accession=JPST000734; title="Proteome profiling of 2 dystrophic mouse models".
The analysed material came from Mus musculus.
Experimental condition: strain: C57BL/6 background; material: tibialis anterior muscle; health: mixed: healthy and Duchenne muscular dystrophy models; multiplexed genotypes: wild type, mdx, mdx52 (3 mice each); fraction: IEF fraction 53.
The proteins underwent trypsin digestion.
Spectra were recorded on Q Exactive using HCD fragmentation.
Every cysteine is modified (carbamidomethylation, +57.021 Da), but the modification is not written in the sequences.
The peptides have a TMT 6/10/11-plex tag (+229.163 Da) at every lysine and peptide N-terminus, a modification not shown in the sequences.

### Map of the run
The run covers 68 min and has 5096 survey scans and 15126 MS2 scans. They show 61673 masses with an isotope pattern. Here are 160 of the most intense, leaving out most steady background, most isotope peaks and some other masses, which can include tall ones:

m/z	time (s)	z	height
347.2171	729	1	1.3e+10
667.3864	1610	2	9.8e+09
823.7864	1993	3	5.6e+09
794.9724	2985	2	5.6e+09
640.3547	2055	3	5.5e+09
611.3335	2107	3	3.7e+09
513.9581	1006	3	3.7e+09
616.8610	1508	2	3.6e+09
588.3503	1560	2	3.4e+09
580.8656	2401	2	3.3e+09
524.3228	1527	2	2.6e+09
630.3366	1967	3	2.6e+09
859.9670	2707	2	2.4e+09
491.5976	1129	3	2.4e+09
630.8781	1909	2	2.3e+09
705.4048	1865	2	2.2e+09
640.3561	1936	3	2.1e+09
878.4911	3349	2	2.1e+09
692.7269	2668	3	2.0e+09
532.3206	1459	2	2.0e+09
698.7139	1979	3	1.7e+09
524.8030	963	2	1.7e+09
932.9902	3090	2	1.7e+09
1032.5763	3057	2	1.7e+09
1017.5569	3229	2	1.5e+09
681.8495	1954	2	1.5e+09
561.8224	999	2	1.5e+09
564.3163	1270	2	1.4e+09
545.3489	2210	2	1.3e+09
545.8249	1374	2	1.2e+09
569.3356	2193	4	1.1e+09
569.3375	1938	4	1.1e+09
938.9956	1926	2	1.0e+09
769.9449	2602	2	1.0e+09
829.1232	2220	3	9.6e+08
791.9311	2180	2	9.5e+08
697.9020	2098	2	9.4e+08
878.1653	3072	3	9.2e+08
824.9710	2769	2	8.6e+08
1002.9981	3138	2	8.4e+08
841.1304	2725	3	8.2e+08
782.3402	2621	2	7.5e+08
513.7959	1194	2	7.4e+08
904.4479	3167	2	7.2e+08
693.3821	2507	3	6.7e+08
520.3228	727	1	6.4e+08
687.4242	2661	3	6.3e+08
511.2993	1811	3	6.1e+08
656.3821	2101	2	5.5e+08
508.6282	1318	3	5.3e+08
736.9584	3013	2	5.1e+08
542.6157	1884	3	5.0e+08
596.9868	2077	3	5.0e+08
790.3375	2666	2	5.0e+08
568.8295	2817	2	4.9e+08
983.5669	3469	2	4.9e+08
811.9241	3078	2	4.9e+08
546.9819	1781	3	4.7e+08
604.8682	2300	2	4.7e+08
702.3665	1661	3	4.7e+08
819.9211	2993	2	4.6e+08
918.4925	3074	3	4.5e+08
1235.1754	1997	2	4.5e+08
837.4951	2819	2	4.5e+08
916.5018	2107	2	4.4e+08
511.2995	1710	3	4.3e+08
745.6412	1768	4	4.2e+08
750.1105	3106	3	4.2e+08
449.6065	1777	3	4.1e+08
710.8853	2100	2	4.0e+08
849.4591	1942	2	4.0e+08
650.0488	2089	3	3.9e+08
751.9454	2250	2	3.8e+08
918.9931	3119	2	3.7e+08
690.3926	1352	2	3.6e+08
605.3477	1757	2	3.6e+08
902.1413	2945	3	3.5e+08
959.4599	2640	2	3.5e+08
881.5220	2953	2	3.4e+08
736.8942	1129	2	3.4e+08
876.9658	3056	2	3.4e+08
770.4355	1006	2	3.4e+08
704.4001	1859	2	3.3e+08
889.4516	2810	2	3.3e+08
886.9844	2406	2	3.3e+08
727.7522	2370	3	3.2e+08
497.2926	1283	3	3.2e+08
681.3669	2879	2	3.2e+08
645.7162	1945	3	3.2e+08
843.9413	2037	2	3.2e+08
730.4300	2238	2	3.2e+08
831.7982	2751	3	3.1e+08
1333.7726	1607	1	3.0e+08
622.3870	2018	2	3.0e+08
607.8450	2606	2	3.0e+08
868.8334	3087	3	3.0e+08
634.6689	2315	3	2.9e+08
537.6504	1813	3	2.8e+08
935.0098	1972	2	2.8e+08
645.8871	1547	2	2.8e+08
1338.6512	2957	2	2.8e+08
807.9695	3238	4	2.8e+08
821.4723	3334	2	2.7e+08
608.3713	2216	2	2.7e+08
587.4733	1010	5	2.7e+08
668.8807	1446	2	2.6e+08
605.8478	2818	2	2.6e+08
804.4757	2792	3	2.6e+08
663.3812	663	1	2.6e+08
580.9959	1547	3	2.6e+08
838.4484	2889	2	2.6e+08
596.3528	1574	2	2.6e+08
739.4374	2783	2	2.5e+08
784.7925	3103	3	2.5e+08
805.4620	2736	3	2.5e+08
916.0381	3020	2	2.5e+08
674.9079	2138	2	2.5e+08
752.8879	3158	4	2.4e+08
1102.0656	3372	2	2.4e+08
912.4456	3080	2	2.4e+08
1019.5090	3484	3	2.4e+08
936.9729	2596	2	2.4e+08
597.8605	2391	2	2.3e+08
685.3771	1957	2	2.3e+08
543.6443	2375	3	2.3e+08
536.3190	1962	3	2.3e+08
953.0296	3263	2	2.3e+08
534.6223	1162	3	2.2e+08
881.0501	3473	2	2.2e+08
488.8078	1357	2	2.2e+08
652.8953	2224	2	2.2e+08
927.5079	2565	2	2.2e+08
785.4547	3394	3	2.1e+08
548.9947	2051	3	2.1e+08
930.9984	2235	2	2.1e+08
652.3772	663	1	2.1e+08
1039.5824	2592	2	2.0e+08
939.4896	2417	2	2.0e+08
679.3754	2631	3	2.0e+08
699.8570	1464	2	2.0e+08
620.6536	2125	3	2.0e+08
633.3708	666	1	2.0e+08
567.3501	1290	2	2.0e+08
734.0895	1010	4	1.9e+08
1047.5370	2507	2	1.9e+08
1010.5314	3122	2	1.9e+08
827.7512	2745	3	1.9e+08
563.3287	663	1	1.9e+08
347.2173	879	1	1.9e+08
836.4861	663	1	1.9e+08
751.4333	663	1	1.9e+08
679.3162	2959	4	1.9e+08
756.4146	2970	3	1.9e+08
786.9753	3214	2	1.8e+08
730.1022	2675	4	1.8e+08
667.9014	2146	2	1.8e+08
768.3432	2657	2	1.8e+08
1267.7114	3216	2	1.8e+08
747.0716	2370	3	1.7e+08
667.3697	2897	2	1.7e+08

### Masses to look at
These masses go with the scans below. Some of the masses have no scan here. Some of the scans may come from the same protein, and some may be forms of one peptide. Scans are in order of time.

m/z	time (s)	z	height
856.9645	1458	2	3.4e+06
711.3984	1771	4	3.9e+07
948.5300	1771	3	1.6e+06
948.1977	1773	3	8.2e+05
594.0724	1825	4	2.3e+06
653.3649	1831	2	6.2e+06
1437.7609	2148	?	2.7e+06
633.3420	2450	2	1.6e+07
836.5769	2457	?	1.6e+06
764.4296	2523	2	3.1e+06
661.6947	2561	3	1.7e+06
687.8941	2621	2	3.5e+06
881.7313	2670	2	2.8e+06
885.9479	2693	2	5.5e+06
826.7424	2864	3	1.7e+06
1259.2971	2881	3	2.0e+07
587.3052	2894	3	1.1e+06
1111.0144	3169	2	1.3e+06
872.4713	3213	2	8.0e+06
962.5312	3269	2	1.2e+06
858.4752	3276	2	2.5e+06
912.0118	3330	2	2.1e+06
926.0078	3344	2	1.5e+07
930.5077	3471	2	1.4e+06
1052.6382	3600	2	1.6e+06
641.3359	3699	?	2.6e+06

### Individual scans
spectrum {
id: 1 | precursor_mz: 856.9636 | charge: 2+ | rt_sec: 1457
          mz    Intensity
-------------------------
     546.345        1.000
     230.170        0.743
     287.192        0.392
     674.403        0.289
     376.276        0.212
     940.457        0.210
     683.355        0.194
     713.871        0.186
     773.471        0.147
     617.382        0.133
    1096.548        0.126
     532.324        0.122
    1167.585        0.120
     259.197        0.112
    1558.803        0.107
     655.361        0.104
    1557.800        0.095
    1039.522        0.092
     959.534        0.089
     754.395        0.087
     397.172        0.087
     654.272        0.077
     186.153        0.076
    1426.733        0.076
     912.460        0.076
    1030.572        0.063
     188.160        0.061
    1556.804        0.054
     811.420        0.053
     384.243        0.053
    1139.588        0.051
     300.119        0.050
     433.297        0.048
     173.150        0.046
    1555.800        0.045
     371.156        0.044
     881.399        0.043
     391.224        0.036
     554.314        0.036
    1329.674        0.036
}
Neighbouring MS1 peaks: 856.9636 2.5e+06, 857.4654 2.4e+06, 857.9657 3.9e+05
Best candidate: GPP[+15.9949]GEAGEVGAP[+15.9949]GK (likely)
From: Collagen, type XXII, alpha 1 (Col22a1, E9Q7P1), if the peptide is right
Fragment assignments: [(376.276, "y1"), (433.297, "y2"), (546.345, "y3"), (617.382, "y4"), (674.403, "y5"), (773.471, "y6"), (959.534, "y8"), (1030.572, "y9"), (1329.674, "y12"), (1426.733, "y13"), (713.871, "y13²⁺"), (287.192, "b1"), (384.243, "b2"), (554.314, "b4"), (683.355, "b5"), (754.395, "b6"), (811.420, "b7"), (940.457, "b8"), (1039.522, "b9"), (1096.548, "b10"), (1167.585, "b11"), (259.197, "a1"), (655.361, "a5"), (912.460, "a8"), (1139.588, "a11"), (300.119, "int. P[+15.9949]GE"), (371.156, "int. P[+15.9949]GEA"), (397.172, "int. PP[+15.9949]GE"), (230.170, "cleaved tag")]

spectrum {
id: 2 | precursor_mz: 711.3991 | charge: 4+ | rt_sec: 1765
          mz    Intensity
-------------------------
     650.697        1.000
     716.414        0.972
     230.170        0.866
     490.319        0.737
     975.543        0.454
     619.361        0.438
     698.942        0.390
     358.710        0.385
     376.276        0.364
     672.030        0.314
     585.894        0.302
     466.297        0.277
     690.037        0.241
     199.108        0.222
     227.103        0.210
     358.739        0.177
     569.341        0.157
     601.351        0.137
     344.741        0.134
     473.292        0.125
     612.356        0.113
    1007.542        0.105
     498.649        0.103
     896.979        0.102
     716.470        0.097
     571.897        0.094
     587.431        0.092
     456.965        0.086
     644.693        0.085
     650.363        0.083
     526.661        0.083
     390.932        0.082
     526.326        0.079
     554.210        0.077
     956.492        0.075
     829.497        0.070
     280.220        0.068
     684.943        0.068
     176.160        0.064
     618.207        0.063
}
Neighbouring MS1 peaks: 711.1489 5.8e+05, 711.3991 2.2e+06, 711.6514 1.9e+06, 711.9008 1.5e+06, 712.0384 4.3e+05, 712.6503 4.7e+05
Best candidate: KEPKPEPM[+15.9949]EEDLPENK (near certain)
From: Stress-induced-phosphoprotein 1 (Stip1, Q60864)
Fragment assignments: [(376.276, "y1"), (490.319, "y2"), (619.361, "y3"), (716.414, "y4"), (358.710, "y4²⁺"), (829.497, "y5"), (587.431, "b1"), (716.470, "b2"), (358.739, "b2²⁺"), (585.894, "b4²⁺"), (390.932, "b4³⁺"), (698.942, "b6²⁺"), (466.297, "b6³⁺"), (498.649, "b7³⁺"), (1007.542, "b11²⁺"), (672.030, "b11³⁺"), (473.292, "y2-NH3"), (601.351, "y3-H2O"), (199.108, "int. EP-CO"), (227.103, "int. EP"), (618.207, "int. PM[+15.9949]EED"), (230.170, "cleaved tag")]

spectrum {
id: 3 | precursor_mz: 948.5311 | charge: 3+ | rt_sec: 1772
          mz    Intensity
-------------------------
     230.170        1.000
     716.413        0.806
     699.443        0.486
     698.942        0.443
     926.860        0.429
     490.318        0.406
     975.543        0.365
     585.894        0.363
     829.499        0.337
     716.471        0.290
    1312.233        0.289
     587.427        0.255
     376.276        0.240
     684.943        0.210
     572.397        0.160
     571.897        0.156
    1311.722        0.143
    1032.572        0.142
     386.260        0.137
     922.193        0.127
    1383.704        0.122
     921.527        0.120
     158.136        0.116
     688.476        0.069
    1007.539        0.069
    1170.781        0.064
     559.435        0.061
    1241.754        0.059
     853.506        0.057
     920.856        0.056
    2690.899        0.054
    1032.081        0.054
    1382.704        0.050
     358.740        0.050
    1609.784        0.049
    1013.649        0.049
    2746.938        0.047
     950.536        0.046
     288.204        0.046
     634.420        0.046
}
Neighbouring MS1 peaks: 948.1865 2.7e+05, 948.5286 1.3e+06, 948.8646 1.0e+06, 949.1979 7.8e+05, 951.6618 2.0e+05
Best candidate: KEPKPEPM[+15.9949]EEDLPENK at M+1 (very likely); or KEPKPEP[+15.9949]MEEDLPENK at M+1 (long shot)
Positional isomers that this scan does not fully resolve.
From: Stress-induced-phosphoprotein 1 (Stip1, Q60864)
Fragment assignments (first sequence): [(376.276, "y1"), (490.318, "y2"), (716.413, "y4"), (829.499, "y5"), (587.427, "b1"), (716.471, "b2"), (358.740, "b2²⁺"), (1170.781, "b4"), (585.894, "b4²⁺"), (634.420, "b5²⁺"), (698.942, "b6²⁺"), (1007.539, "b11²⁺"), (1382.704, "y10-CH4SO"), (699.443, "b2-NH3"), (559.435, "a1"), (688.476, "a2"), (926.860, "precursor-CH4SO³⁺"), (230.170, "cleaved tag"), (1383.704, "y10-CH4SO 13C")]

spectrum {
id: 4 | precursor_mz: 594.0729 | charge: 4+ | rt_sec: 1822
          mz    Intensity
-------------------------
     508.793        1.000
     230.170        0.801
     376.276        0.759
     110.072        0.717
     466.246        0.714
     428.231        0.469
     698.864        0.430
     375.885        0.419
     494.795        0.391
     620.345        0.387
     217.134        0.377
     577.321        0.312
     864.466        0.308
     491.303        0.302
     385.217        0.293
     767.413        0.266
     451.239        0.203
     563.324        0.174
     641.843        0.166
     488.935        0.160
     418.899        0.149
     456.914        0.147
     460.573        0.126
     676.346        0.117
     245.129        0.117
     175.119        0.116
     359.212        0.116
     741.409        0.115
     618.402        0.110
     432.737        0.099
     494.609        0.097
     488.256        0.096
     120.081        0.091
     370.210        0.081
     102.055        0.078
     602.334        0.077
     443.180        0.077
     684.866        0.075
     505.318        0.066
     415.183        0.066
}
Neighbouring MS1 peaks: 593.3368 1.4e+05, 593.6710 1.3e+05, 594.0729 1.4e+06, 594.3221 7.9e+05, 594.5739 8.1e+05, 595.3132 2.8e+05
Best candidate: EEGNKHENIPFEDK (near certain)
From: N-acetylneuraminate (7)9-O-acetyltransferase (Casd1, Q7TN73)
Fragment assignments: [(376.276, "y1"), (491.303, "y2"), (620.345, "y3"), (767.413, "y4"), (864.466, "y5"), (432.737, "y5²⁺"), (359.212, "b1"), (488.256, "b2"), (508.793, "b5²⁺"), (577.321, "b6²⁺"), (385.217, "b6³⁺"), (641.843, "b7²⁺"), (428.231, "b7³⁺"), (698.864, "b8²⁺"), (466.246, "b8³⁺"), (602.334, "y3-H2O"), (217.134, "int. PF-CO"), (245.129, "int. PF"), (102.055, "imm(E)"), (110.072, "imm(H)"), (120.081, "imm(F)"), (230.170, "cleaved tag")]

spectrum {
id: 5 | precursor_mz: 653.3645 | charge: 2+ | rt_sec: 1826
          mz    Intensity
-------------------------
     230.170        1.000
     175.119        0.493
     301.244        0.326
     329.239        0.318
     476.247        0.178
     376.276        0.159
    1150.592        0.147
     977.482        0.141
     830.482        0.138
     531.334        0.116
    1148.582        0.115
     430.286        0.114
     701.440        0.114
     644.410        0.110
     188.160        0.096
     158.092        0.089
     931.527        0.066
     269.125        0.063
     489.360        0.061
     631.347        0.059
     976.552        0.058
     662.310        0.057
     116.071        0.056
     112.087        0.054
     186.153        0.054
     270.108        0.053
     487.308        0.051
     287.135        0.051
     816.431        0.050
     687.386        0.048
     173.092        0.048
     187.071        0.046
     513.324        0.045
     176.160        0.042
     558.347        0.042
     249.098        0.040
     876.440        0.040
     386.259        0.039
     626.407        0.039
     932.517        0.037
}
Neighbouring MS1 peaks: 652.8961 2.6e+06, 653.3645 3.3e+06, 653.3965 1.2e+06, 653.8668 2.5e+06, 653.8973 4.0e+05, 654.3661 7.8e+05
Best candidate: VTTLGETAER (near certain)
From: Spectrin alpha chain, erythrocytic 1 (Spta1, P08032)
Fragment assignments: [(175.119, "y1"), (476.247, "y4"), (662.310, "y6"), (876.440, "y8"), (977.482, "y9"), (329.239, "b1"), (430.286, "b2"), (531.334, "b3"), (701.440, "b5"), (830.482, "b6"), (931.527, "b7"), (158.092, "y1-NH3"), (287.135, "y2-NH3"), (513.324, "b3-H2O"), (626.407, "b4-H2O"), (301.244, "a1"), (173.092, "int. TA"), (187.071, "int. GE"), (112.087, "imm(R-NH3)"), (230.170, "cleaved tag")]
Further peaks fit a co-eluting peptide: VTQEEIK, charge 2, m/z 652.90; its peaks: y1 376.276, y2 489.360, b3 558.347, b4 687.386, b5 816.431, y6 976.552

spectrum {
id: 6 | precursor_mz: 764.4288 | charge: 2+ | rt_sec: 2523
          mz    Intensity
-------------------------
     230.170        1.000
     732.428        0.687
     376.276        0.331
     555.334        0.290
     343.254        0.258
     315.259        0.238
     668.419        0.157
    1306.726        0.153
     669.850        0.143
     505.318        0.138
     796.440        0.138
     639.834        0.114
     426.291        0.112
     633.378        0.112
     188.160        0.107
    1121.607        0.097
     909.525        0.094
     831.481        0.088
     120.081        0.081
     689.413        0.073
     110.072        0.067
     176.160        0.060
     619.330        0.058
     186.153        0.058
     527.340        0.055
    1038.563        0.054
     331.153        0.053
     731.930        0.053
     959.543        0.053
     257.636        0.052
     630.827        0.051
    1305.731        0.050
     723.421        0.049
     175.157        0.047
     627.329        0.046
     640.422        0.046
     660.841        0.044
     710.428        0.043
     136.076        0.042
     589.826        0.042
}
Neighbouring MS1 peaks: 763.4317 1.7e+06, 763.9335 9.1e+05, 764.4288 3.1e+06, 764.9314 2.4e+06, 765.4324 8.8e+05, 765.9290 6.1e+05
Best candidate: LM[+15.9949]EIYQEK (near certain)
From: Stalled ribosome sensor GCN1 (Gcn1, E9PVA8)
Fragment assignments: [(376.276, "y1"), (505.318, "y2"), (633.378, "y3"), (796.440, "y4"), (909.525, "y5"), (1038.563, "y6"), (343.254, "b1"), (619.330, "b3"), (1121.607, "y7-CH4SO"), (426.291, "b2-CH4SO"), (555.334, "b3-CH4SO"), (668.419, "b4-CH4SO"), (831.481, "b5-CH4SO"), (959.543, "b6-CH4SO"), (315.259, "a1"), (732.428, "precursor-CH4SO²⁺"), (136.076, "imm(Y)"), (230.170, "cleaved tag")]

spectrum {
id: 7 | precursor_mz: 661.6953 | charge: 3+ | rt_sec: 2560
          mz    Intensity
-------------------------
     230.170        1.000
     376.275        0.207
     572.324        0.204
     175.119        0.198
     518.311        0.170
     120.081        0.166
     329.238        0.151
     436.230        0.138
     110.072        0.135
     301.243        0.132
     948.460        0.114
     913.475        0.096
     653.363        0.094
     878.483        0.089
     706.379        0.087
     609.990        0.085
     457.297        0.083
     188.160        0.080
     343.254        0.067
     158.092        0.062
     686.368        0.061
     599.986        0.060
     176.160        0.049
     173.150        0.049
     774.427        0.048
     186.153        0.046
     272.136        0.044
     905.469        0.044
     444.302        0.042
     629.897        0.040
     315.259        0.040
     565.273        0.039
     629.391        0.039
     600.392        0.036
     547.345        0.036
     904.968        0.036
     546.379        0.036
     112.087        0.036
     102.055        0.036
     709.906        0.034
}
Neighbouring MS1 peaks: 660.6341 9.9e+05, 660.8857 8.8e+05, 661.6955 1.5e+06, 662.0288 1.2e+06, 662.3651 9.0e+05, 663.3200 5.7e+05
Best candidate: VQDNFDKIEFNR (near certain)
From: Switch-associated protein 70 (Swap70, Q6A028)
Fragment assignments: [(175.119, "y1"), (436.230, "y3"), (565.273, "y4"), (518.311, "y6²⁺"), (706.379, "y9²⁺"), (329.238, "b1"), (457.297, "b2"), (572.324, "b3"), (686.368, "b4"), (948.460, "b6"), (653.363, "b7²⁺"), (709.906, "b8²⁺"), (774.427, "b9²⁺"), (158.092, "y1-NH3"), (272.136, "y2-NH3"), (301.243, "a1"), (600.392, "int. KIE"), (102.055, "imm(E)"), (112.087, "imm(R-NH3)"), (120.081, "imm(F)"), (230.170, "cleaved tag")]

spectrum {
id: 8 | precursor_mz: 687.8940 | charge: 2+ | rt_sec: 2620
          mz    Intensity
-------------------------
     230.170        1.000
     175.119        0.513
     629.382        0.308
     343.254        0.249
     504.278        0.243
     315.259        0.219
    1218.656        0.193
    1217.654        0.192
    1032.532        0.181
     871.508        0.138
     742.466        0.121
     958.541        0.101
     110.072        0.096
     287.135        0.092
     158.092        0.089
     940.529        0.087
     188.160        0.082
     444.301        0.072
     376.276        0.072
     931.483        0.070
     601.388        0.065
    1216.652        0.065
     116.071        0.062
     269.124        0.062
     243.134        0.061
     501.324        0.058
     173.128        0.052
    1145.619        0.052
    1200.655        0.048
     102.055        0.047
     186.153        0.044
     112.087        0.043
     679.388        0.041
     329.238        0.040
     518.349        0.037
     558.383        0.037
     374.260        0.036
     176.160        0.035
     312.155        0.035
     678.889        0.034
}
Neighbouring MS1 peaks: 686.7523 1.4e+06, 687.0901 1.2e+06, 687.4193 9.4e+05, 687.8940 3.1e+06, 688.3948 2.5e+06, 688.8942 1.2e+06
Best candidate: ITGQLESLER (near certain)
From: Microtubule-actin cross-linking factor 1, isoforms 1/2/3/4 (Macf1, Q9QXZ0)
Fragment assignments: [(175.119, "y1"), (504.278, "y4"), (931.483, "y8"), (1032.532, "y9"), (343.254, "b1"), (444.301, "b2"), (501.324, "b3"), (629.382, "b4"), (742.466, "b5"), (871.508, "b6"), (958.541, "b7"), (158.092, "y1-NH3"), (287.135, "y2-NH3"), (940.529, "b7-H2O"), (315.259, "a1"), (601.388, "a4"), (678.889, "precursor-H2O²⁺"), (243.134, "int. LE"), (102.055, "imm(E)"), (112.087, "imm(R-NH3)"), (230.170, "cleaved tag"), (679.388, "precursor-H2O²⁺ 13C")]

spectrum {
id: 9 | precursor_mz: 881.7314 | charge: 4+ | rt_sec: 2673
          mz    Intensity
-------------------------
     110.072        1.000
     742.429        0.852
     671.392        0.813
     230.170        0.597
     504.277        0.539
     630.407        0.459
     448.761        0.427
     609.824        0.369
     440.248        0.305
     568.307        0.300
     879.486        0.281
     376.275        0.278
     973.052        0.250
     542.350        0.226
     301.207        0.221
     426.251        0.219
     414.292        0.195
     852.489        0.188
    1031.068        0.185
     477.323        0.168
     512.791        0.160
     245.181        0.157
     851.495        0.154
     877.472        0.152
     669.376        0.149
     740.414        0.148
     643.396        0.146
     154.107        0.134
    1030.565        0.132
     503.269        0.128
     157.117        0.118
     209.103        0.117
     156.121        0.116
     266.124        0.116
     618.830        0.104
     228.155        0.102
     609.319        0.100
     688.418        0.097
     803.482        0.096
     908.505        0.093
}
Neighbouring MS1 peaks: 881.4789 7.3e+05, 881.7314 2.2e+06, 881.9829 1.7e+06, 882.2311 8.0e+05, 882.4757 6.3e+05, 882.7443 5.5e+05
Best candidate: unassigned

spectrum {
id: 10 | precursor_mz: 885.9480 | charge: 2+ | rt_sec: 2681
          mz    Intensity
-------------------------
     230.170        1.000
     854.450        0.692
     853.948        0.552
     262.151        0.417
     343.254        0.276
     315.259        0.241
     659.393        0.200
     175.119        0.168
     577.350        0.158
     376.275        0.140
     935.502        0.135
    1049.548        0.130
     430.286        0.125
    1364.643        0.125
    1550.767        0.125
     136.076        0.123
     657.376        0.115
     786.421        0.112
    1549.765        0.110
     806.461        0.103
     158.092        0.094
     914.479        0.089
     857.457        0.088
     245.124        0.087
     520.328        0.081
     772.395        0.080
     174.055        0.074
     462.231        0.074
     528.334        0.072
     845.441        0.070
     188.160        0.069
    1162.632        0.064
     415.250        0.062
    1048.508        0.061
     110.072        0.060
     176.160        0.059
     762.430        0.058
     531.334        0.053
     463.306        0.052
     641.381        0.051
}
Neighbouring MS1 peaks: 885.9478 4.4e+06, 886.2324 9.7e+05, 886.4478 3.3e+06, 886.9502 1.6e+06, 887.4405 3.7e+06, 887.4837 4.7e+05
Best candidate: LSTQFENLM[+15.9949]AESR (near certain)
From: Syncoilin (Sync, Q9EPM5)
Fragment assignments: [(175.119, "y1"), (262.151, "y2"), (462.231, "y4"), (343.254, "b1"), (430.286, "b2"), (531.334, "b3"), (659.393, "b4"), (806.461, "b5"), (935.502, "b6"), (1049.548, "b7"), (1162.632, "b8"), (158.092, "y1-NH3"), (245.124, "y2-NH3"), (772.395, "y7-CH4SO"), (1048.508, "y9-CH4SO"), (1364.643, "y12-CH4SO"), (641.381, "b4-H2O"), (315.259, "a1"), (853.948, "precursor-CH4SO²⁺"), (230.170, "cleaved tag"), (854.450, "precursor-CH4SO²⁺ 13C")]

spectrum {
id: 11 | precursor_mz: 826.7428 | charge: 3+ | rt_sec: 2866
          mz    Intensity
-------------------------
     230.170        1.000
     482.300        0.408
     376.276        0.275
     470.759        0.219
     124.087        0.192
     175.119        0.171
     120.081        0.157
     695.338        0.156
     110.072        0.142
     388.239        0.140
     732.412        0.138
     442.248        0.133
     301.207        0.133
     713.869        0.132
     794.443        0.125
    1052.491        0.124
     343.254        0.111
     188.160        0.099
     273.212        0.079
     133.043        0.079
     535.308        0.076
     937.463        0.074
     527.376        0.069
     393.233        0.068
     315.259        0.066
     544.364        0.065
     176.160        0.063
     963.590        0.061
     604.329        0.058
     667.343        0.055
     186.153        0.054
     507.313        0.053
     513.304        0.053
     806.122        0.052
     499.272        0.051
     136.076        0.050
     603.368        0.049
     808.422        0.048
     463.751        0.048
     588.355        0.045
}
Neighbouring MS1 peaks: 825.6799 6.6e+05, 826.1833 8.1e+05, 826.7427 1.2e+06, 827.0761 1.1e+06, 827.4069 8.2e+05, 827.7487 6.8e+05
Best candidate: ASFCLEDSTCDFGNLKR (near certain)
From: Lysyl oxidase homolog 1 (Loxl1, P97873)
Fragment assignments: [(175.119, "y1"), (963.590, "y6"), (482.300, "y6²⁺"), (713.869, "y10²⁺"), (301.207, "b1"), (388.239, "b2"), (535.308, "b3"), (695.338, "b4"), (808.422, "b5"), (937.463, "b6"), (1052.491, "b7"), (273.212, "a1"), (507.313, "a3"), (667.343, "a4"), (120.081, "imm(F)"), (133.043, "imm(C(cam))"), (230.170, "cleaved tag")]

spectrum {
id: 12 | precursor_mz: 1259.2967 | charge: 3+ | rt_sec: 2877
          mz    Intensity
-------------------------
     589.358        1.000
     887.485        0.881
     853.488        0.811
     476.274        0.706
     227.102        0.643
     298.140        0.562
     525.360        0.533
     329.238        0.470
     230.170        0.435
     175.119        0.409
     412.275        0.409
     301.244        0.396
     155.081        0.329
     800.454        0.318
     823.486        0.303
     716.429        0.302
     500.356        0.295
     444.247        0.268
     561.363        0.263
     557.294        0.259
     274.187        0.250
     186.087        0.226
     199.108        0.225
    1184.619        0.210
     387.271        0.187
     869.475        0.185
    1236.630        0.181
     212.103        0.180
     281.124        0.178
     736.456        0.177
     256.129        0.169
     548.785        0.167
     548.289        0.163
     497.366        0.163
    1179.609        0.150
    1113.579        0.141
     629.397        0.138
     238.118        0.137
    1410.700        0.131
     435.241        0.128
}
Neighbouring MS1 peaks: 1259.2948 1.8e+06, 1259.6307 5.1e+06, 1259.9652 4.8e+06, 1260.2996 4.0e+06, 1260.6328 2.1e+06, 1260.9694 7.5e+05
Best candidate: VM[+15.9949]LPNSPEALGQATPGTSSGPGASSGPGGDHSELIVR (very likely)
From: Elongation factor 1-delta (Eef1d, Q91VK2)
Fragment assignments: [(175.119, "y1"), (274.187, "y2"), (387.271, "y3"), (500.356, "y4"), (629.397, "y5"), (716.429, "y6"), (853.488, "y7"), (1179.609, "y11"), (1236.630, "y12"), (1410.700, "y14"), (329.238, "b1"), (476.274, "b2"), (589.358, "b3"), (800.454, "b5"), (887.485, "b6"), (1113.579, "b8"), (1184.619, "b9"), (412.275, "b2-CH4SO"), (525.360, "b3-CH4SO"), (736.456, "b5-CH4SO"), (823.486, "b6-CH4SO"), (869.475, "b6-H2O"), (301.244, "a1"), (561.363, "a3"), (155.081, "int. PG"), (186.087, "int. GQ"), (199.108, "int. TP"), (212.103, "int. PN"), (227.102, "int. PE"), (238.118, "int. TPG-H2O"), (256.129, "int. TPG"), (298.140, "int. PEA"), (230.170, "cleaved tag")]

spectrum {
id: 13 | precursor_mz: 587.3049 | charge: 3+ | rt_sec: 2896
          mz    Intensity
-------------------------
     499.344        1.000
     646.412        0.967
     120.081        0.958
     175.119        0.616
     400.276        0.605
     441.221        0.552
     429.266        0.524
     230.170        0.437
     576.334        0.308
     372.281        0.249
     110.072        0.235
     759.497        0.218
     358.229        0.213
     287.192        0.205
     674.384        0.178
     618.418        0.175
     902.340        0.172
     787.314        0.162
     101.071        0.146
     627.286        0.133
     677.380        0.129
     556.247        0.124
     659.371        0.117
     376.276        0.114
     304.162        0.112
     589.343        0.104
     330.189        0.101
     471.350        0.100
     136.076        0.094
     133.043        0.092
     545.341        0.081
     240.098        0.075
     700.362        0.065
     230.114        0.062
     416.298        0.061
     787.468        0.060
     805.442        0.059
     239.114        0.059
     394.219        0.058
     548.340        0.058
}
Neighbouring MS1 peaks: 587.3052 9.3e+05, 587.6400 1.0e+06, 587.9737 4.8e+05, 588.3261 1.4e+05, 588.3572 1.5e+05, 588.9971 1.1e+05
Best candidate: GIVFLVDCADHER (near certain)
From: Small COPII coat GTPase SAR1B (Sar1b, Q9CQC9)
Fragment assignments: [(175.119, "y1"), (304.162, "y2"), (441.221, "y3"), (556.247, "y4"), (627.286, "y5"), (787.314, "y6"), (902.340, "y7"), (287.192, "b1"), (400.276, "b2"), (499.344, "b3"), (646.412, "b4"), (759.497, "b5"), (372.281, "a2"), (471.350, "a3"), (618.418, "a4"), (110.072, "imm(H)"), (120.081, "imm(F)"), (133.043, "imm(C(cam))"), (230.170, "cleaved tag")]

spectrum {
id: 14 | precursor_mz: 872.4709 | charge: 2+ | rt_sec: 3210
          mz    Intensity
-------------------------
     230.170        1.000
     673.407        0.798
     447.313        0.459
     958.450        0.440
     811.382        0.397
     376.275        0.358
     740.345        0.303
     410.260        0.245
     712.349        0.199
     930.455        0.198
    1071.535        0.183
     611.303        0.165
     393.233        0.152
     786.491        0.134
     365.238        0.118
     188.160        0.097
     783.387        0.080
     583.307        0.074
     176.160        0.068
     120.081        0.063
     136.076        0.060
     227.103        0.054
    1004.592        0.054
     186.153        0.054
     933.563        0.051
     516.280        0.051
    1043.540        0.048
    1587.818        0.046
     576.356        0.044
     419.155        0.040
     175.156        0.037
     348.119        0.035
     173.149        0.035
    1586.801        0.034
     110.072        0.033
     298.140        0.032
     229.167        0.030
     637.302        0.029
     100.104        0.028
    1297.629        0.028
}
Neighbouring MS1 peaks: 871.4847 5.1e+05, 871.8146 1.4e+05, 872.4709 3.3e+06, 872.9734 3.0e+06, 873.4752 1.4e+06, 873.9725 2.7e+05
Best candidate: YW[+31.9898]EAFLPEAK (very likely)
From: Sorting nexin-1 (Snx1, Q9WV80) (or a close relative)
Fragment assignments: [(376.275, "y1"), (447.313, "y2"), (576.356, "y3"), (673.407, "y4"), (786.491, "y5"), (933.563, "y6"), (1004.592, "y7"), (393.233, "b1"), (611.303, "b2"), (740.345, "b3"), (811.382, "b4"), (958.450, "b5"), (1071.535, "b6"), (1297.629, "b8"), (365.238, "a1"), (583.307, "a2"), (712.349, "a3"), (783.387, "a4"), (930.455, "a5"), (1043.540, "a6"), (227.103, "int. PE"), (298.140, "int. PEA"), (348.119, "int. W[+31.9898]E"), (419.155, "int. W[+31.9898]EA"), (120.081, "imm(F)"), (136.076, "imm(Y)"), (230.170, "cleaved tag")]

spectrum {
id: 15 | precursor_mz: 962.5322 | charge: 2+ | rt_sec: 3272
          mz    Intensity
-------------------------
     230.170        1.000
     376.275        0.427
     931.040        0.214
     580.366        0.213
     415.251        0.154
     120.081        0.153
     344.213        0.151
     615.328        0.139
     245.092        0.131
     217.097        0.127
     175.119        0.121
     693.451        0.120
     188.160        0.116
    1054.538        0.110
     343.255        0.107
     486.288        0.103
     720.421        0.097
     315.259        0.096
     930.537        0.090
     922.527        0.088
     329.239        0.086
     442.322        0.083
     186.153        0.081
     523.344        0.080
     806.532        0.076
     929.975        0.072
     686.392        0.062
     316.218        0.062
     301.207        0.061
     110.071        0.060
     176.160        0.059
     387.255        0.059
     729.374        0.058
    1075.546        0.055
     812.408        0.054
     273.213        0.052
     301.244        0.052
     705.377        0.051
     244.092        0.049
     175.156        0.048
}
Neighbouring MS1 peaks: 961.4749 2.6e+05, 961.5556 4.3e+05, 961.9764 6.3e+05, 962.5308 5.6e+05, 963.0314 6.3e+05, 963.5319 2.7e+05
Best candidate: NAAENM[+15.9949]LEILGFK (near certain)
From: Double-stranded RNA-binding protein Staufen homolog 1 (Stau1, Q9Z108)
Fragment assignments: [(376.275, "y1"), (523.344, "y2"), (580.366, "y3"), (693.451, "y4"), (806.532, "y5"), (344.213, "b1"), (415.251, "b2"), (486.288, "b3"), (615.328, "b4"), (729.374, "b5"), (812.408, "b6-CH4SO"), (1054.538, "b8-CH4SO"), (316.218, "a1"), (387.255, "a2"), (930.537, "precursor-CH4SO²⁺"), (120.081, "imm(F)"), (230.170, "cleaved tag")]

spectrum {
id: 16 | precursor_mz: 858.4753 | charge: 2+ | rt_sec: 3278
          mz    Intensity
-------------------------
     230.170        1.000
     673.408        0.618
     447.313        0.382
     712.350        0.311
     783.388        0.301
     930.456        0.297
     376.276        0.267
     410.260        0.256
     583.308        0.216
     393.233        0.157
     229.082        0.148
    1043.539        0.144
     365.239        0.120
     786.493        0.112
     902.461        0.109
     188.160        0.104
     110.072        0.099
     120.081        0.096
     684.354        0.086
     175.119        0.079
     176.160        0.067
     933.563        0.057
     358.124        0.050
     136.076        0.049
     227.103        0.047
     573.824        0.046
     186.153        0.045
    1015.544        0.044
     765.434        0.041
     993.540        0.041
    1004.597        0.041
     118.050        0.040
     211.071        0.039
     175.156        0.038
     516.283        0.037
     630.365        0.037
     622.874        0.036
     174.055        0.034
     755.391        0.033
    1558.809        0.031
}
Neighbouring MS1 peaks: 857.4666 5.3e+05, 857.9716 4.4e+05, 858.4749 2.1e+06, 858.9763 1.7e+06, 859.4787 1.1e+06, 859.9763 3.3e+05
Against scan 14, this peptide measures about 27.99 Da lighter. Recurring here: that scan's b1, y1, y2, y4, y5, y6 and y7. Moved by the same mass: scan 14's b2 to 583.308, b3 to 712.350, b4 to 783.388, b5 to 930.456, b6 to 1043.539.
Best candidate: YW[+3.9949]EAFLPEAK (very likely)
From: Sorting nexin-1 (Snx1, Q9WV80) (or a close relative)
Fragment assignments: [(376.276, "y1"), (447.313, "y2"), (673.408, "y4"), (786.493, "y5"), (933.563, "y6"), (1004.597, "y7"), (393.233, "b1"), (583.308, "b2"), (712.350, "b3"), (783.388, "b4"), (930.456, "b5"), (1043.539, "b6"), (365.239, "a1"), (684.354, "a3"), (755.391, "a4"), (902.461, "a5"), (1015.544, "a6"), (227.103, "int. PE"), (120.081, "imm(F)"), (136.076, "imm(Y)"), (230.170, "cleaved tag")]

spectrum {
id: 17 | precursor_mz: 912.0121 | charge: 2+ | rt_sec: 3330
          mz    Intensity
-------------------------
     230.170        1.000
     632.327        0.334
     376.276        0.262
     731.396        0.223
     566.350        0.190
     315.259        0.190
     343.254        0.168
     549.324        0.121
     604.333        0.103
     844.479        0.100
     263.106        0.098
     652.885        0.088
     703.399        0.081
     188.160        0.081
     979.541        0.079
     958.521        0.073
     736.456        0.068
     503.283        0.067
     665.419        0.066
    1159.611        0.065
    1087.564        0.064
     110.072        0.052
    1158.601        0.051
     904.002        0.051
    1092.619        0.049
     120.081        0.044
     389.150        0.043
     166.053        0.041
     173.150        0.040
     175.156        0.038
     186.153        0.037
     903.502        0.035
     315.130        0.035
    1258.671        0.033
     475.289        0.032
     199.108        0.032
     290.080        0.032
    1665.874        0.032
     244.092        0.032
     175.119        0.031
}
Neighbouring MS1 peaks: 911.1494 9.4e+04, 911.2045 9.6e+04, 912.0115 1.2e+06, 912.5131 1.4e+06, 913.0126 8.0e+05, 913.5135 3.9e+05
Best candidate: ICEVINEAVW[+3.9949]K (very likely)
From: Tripeptidyl-peptidase 2 (Tpp2, Q64514)
Fragment assignments: [(376.276, "y1"), (566.350, "y2"), (665.419, "y3"), (736.456, "y4"), (979.541, "y6"), (1092.619, "y7"), (343.254, "b1"), (503.283, "b2"), (632.327, "b3"), (731.396, "b4"), (844.479, "b5"), (958.521, "b6"), (1087.564, "b7"), (1158.601, "b8"), (549.324, "y2-NH3"), (315.259, "a1"), (475.289, "a2"), (604.333, "a3"), (703.399, "a4"), (903.502, "precursor-NH3²⁺"), (244.092, "int. NE"), (290.080, "int. CE"), (315.130, "int. NEA"), (389.150, "int. CEV"), (230.170, "cleaved tag"), (904.002, "precursor-NH3²⁺ 13C"), (1159.611, "b8 13C")]

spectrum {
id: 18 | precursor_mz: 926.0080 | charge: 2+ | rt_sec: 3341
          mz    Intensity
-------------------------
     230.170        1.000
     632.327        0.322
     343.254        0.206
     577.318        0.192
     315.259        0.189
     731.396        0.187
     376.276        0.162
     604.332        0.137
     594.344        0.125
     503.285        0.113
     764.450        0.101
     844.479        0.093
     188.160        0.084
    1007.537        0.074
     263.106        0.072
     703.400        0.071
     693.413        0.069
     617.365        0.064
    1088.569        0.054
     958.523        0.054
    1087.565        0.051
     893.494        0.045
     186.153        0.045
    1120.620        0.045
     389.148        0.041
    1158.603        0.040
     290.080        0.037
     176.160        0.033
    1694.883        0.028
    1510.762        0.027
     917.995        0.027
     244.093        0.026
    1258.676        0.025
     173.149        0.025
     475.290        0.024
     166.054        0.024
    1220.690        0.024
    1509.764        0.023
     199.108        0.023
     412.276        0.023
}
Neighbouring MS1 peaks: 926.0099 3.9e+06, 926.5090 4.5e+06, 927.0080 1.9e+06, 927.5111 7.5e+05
Relative to scan 17, the neutral mass is about 27.99 Da heavier. The peaks in common include that scan's b2, b3, b4, b5, b6, b7, b8 and y1. Moved by the same mass: scan 17's y2 to 594.344, y3 to 693.413, y4 to 764.450, y6 to 1007.537, y7 to 1120.620.
Best candidate: ICEVINEAVW[+31.9898]K (very likely)
From: Tripeptidyl-peptidase 2 (Tpp2, Q64514)
Fragment assignments: [(376.276, "y1"), (594.344, "y2"), (693.413, "y3"), (764.450, "y4"), (893.494, "y5"), (1007.537, "y6"), (1120.620, "y7"), (343.254, "b1"), (503.285, "b2"), (632.327, "b3"), (731.396, "b4"), (844.479, "b5"), (958.523, "b6"), (1087.565, "b7"), (1158.603, "b8"), (577.318, "y2-NH3"), (315.259, "a1"), (475.290, "a2"), (604.332, "a3"), (703.400, "a4"), (244.093, "int. NE"), (290.080, "int. CE"), (389.148, "int. CEV"), (230.170, "cleaved tag"), (1088.569, "b7 13C")]

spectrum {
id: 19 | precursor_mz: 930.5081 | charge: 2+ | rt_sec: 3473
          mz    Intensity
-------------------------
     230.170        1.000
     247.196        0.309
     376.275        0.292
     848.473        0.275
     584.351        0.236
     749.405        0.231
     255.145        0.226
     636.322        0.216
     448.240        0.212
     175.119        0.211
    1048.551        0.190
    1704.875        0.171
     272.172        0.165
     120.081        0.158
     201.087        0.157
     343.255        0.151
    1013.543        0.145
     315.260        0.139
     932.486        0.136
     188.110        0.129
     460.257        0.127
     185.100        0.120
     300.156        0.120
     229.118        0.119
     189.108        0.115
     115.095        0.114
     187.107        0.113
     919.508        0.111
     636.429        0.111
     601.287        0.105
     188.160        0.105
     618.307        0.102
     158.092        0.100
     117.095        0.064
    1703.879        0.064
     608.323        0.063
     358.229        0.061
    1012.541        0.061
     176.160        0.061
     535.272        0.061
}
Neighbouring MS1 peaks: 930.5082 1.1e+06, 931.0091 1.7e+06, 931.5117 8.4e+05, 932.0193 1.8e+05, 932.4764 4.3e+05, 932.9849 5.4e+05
Best candidate: W[+31.9898]STLVAEVEALQPR (very likely)
From: Utrophin (Utrn, E9Q6R7)
Fragment assignments: [(175.119, "y1"), (272.172, "y2"), (584.351, "y5"), (1012.541, "y9"), (448.240, "b1"), (535.272, "b2"), (636.322, "b3"), (749.405, "b4"), (848.473, "b5"), (919.508, "b6"), (1048.551, "b7"), (158.092, "y1-NH3"), (255.145, "y2-NH3"), (618.307, "b3-H2O"), (608.323, "a3"), (300.156, "int. VAE"), (230.170, "cleaved tag")]

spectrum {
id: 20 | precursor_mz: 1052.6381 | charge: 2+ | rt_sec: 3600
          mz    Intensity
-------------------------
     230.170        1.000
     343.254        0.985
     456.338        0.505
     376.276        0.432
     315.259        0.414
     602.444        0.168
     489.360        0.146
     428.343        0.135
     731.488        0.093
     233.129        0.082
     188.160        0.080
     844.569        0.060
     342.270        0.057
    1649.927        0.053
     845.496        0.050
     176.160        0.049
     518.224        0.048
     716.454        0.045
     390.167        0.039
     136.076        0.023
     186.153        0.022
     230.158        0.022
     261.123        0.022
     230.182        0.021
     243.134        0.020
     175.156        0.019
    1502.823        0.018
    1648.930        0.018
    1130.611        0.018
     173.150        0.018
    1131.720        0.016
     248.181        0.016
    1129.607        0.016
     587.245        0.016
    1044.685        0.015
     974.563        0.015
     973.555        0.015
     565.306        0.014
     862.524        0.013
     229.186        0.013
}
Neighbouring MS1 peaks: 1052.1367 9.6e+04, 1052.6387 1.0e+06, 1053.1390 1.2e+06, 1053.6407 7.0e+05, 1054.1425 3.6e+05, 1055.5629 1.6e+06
Best candidate: LLPYEQSSLLELIK (near certain)
From: WASH complex subunit 4 (Washc4, Q3UMB9)
Fragment assignments: [(376.276, "y1"), (489.360, "y2"), (602.444, "y3"), (731.488, "y4"), (844.569, "y5"), (1044.685, "y7"), (1131.720, "y8"), (1648.930, "y12"), (343.254, "b1"), (456.338, "b2"), (716.454, "b4"), (845.496, "b5"), (973.555, "b6"), (1502.823, "b11"), (1129.607, "b8-H2O"), (315.259, "a1"), (428.343, "a2"), (233.129, "int. PY-CO"), (243.134, "int. LE"), (261.123, "int. PY"), (390.167, "int. PYE"), (518.224, "int. PYEQ"), (136.076, "imm(Y)"), (230.170, "cleaved tag"), (974.563, "b6 13C"), (1130.611, "b8-H2O 13C")]

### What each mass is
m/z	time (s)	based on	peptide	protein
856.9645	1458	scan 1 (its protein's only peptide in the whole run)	GPP[+15.9949]GEAGEVGAP[+15.9949]GK (uncertain)	Col22a1, if the peptide is right (rests on one peptide)
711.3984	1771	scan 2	KEPKPEPM[+15.9949]EEDLPENK	Stip1
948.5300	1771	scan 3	KEPKPEPM[+15.9949]EEDLPENK at M+1 (site uncertain)	Stip1
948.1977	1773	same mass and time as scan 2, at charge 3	KEPKPEPM[+15.9949]EEDLPENK	Stip1
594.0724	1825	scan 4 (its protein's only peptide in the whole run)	EEGNKHENIPFEDK	Casd1 (rests on one peptide)
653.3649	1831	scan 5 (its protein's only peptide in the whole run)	VTTLGETAER	Spta1 (rests on one peptide)
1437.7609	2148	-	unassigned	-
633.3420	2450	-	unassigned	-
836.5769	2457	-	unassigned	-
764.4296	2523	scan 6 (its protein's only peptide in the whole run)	LM[+15.9949]EIYQEK	Gcn1 (rests on one peptide)
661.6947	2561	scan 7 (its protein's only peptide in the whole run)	VQDNFDKIEFNR	Swap70 (rests on one peptide)
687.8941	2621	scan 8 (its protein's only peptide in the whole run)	ITGQLESLER	Macf1 (rests on one peptide)
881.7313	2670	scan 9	unassigned	-
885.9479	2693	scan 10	LSTQFENLM[+15.9949]AESR	Sync
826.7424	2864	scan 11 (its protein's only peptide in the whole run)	ASFCLEDSTCDFGNLKR	Loxl1 (rests on one peptide)
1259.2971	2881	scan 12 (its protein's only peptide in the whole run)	VM[+15.9949]LPNSPEALGQATPGTSSGPGASSGPGGDHSELIVR	Eef1d (rests on one peptide)
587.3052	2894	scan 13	GIVFLVDCADHER	Sar1b
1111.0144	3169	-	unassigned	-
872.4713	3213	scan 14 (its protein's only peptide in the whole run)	YW[+31.9898]EAFLPEAK	Snx1 (or a close relative) (rests on one peptide)
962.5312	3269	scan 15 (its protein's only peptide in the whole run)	NAAENM[+15.9949]LEILGFK	Stau1 (rests on one peptide)
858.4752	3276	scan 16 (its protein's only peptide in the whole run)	YW[+3.9949]EAFLPEAK	Snx1 (or a close relative) (rests on one peptide)
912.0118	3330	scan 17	ICEVINEAVW[+3.9949]K	Tpp2
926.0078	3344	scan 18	ICEVINEAVW[+31.9898]K	Tpp2
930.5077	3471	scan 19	W[+31.9898]STLVAEVEALQPR	Utrn
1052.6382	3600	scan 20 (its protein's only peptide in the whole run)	LLPYEQSSLLELIK	Washc4 (rests on one peptide)
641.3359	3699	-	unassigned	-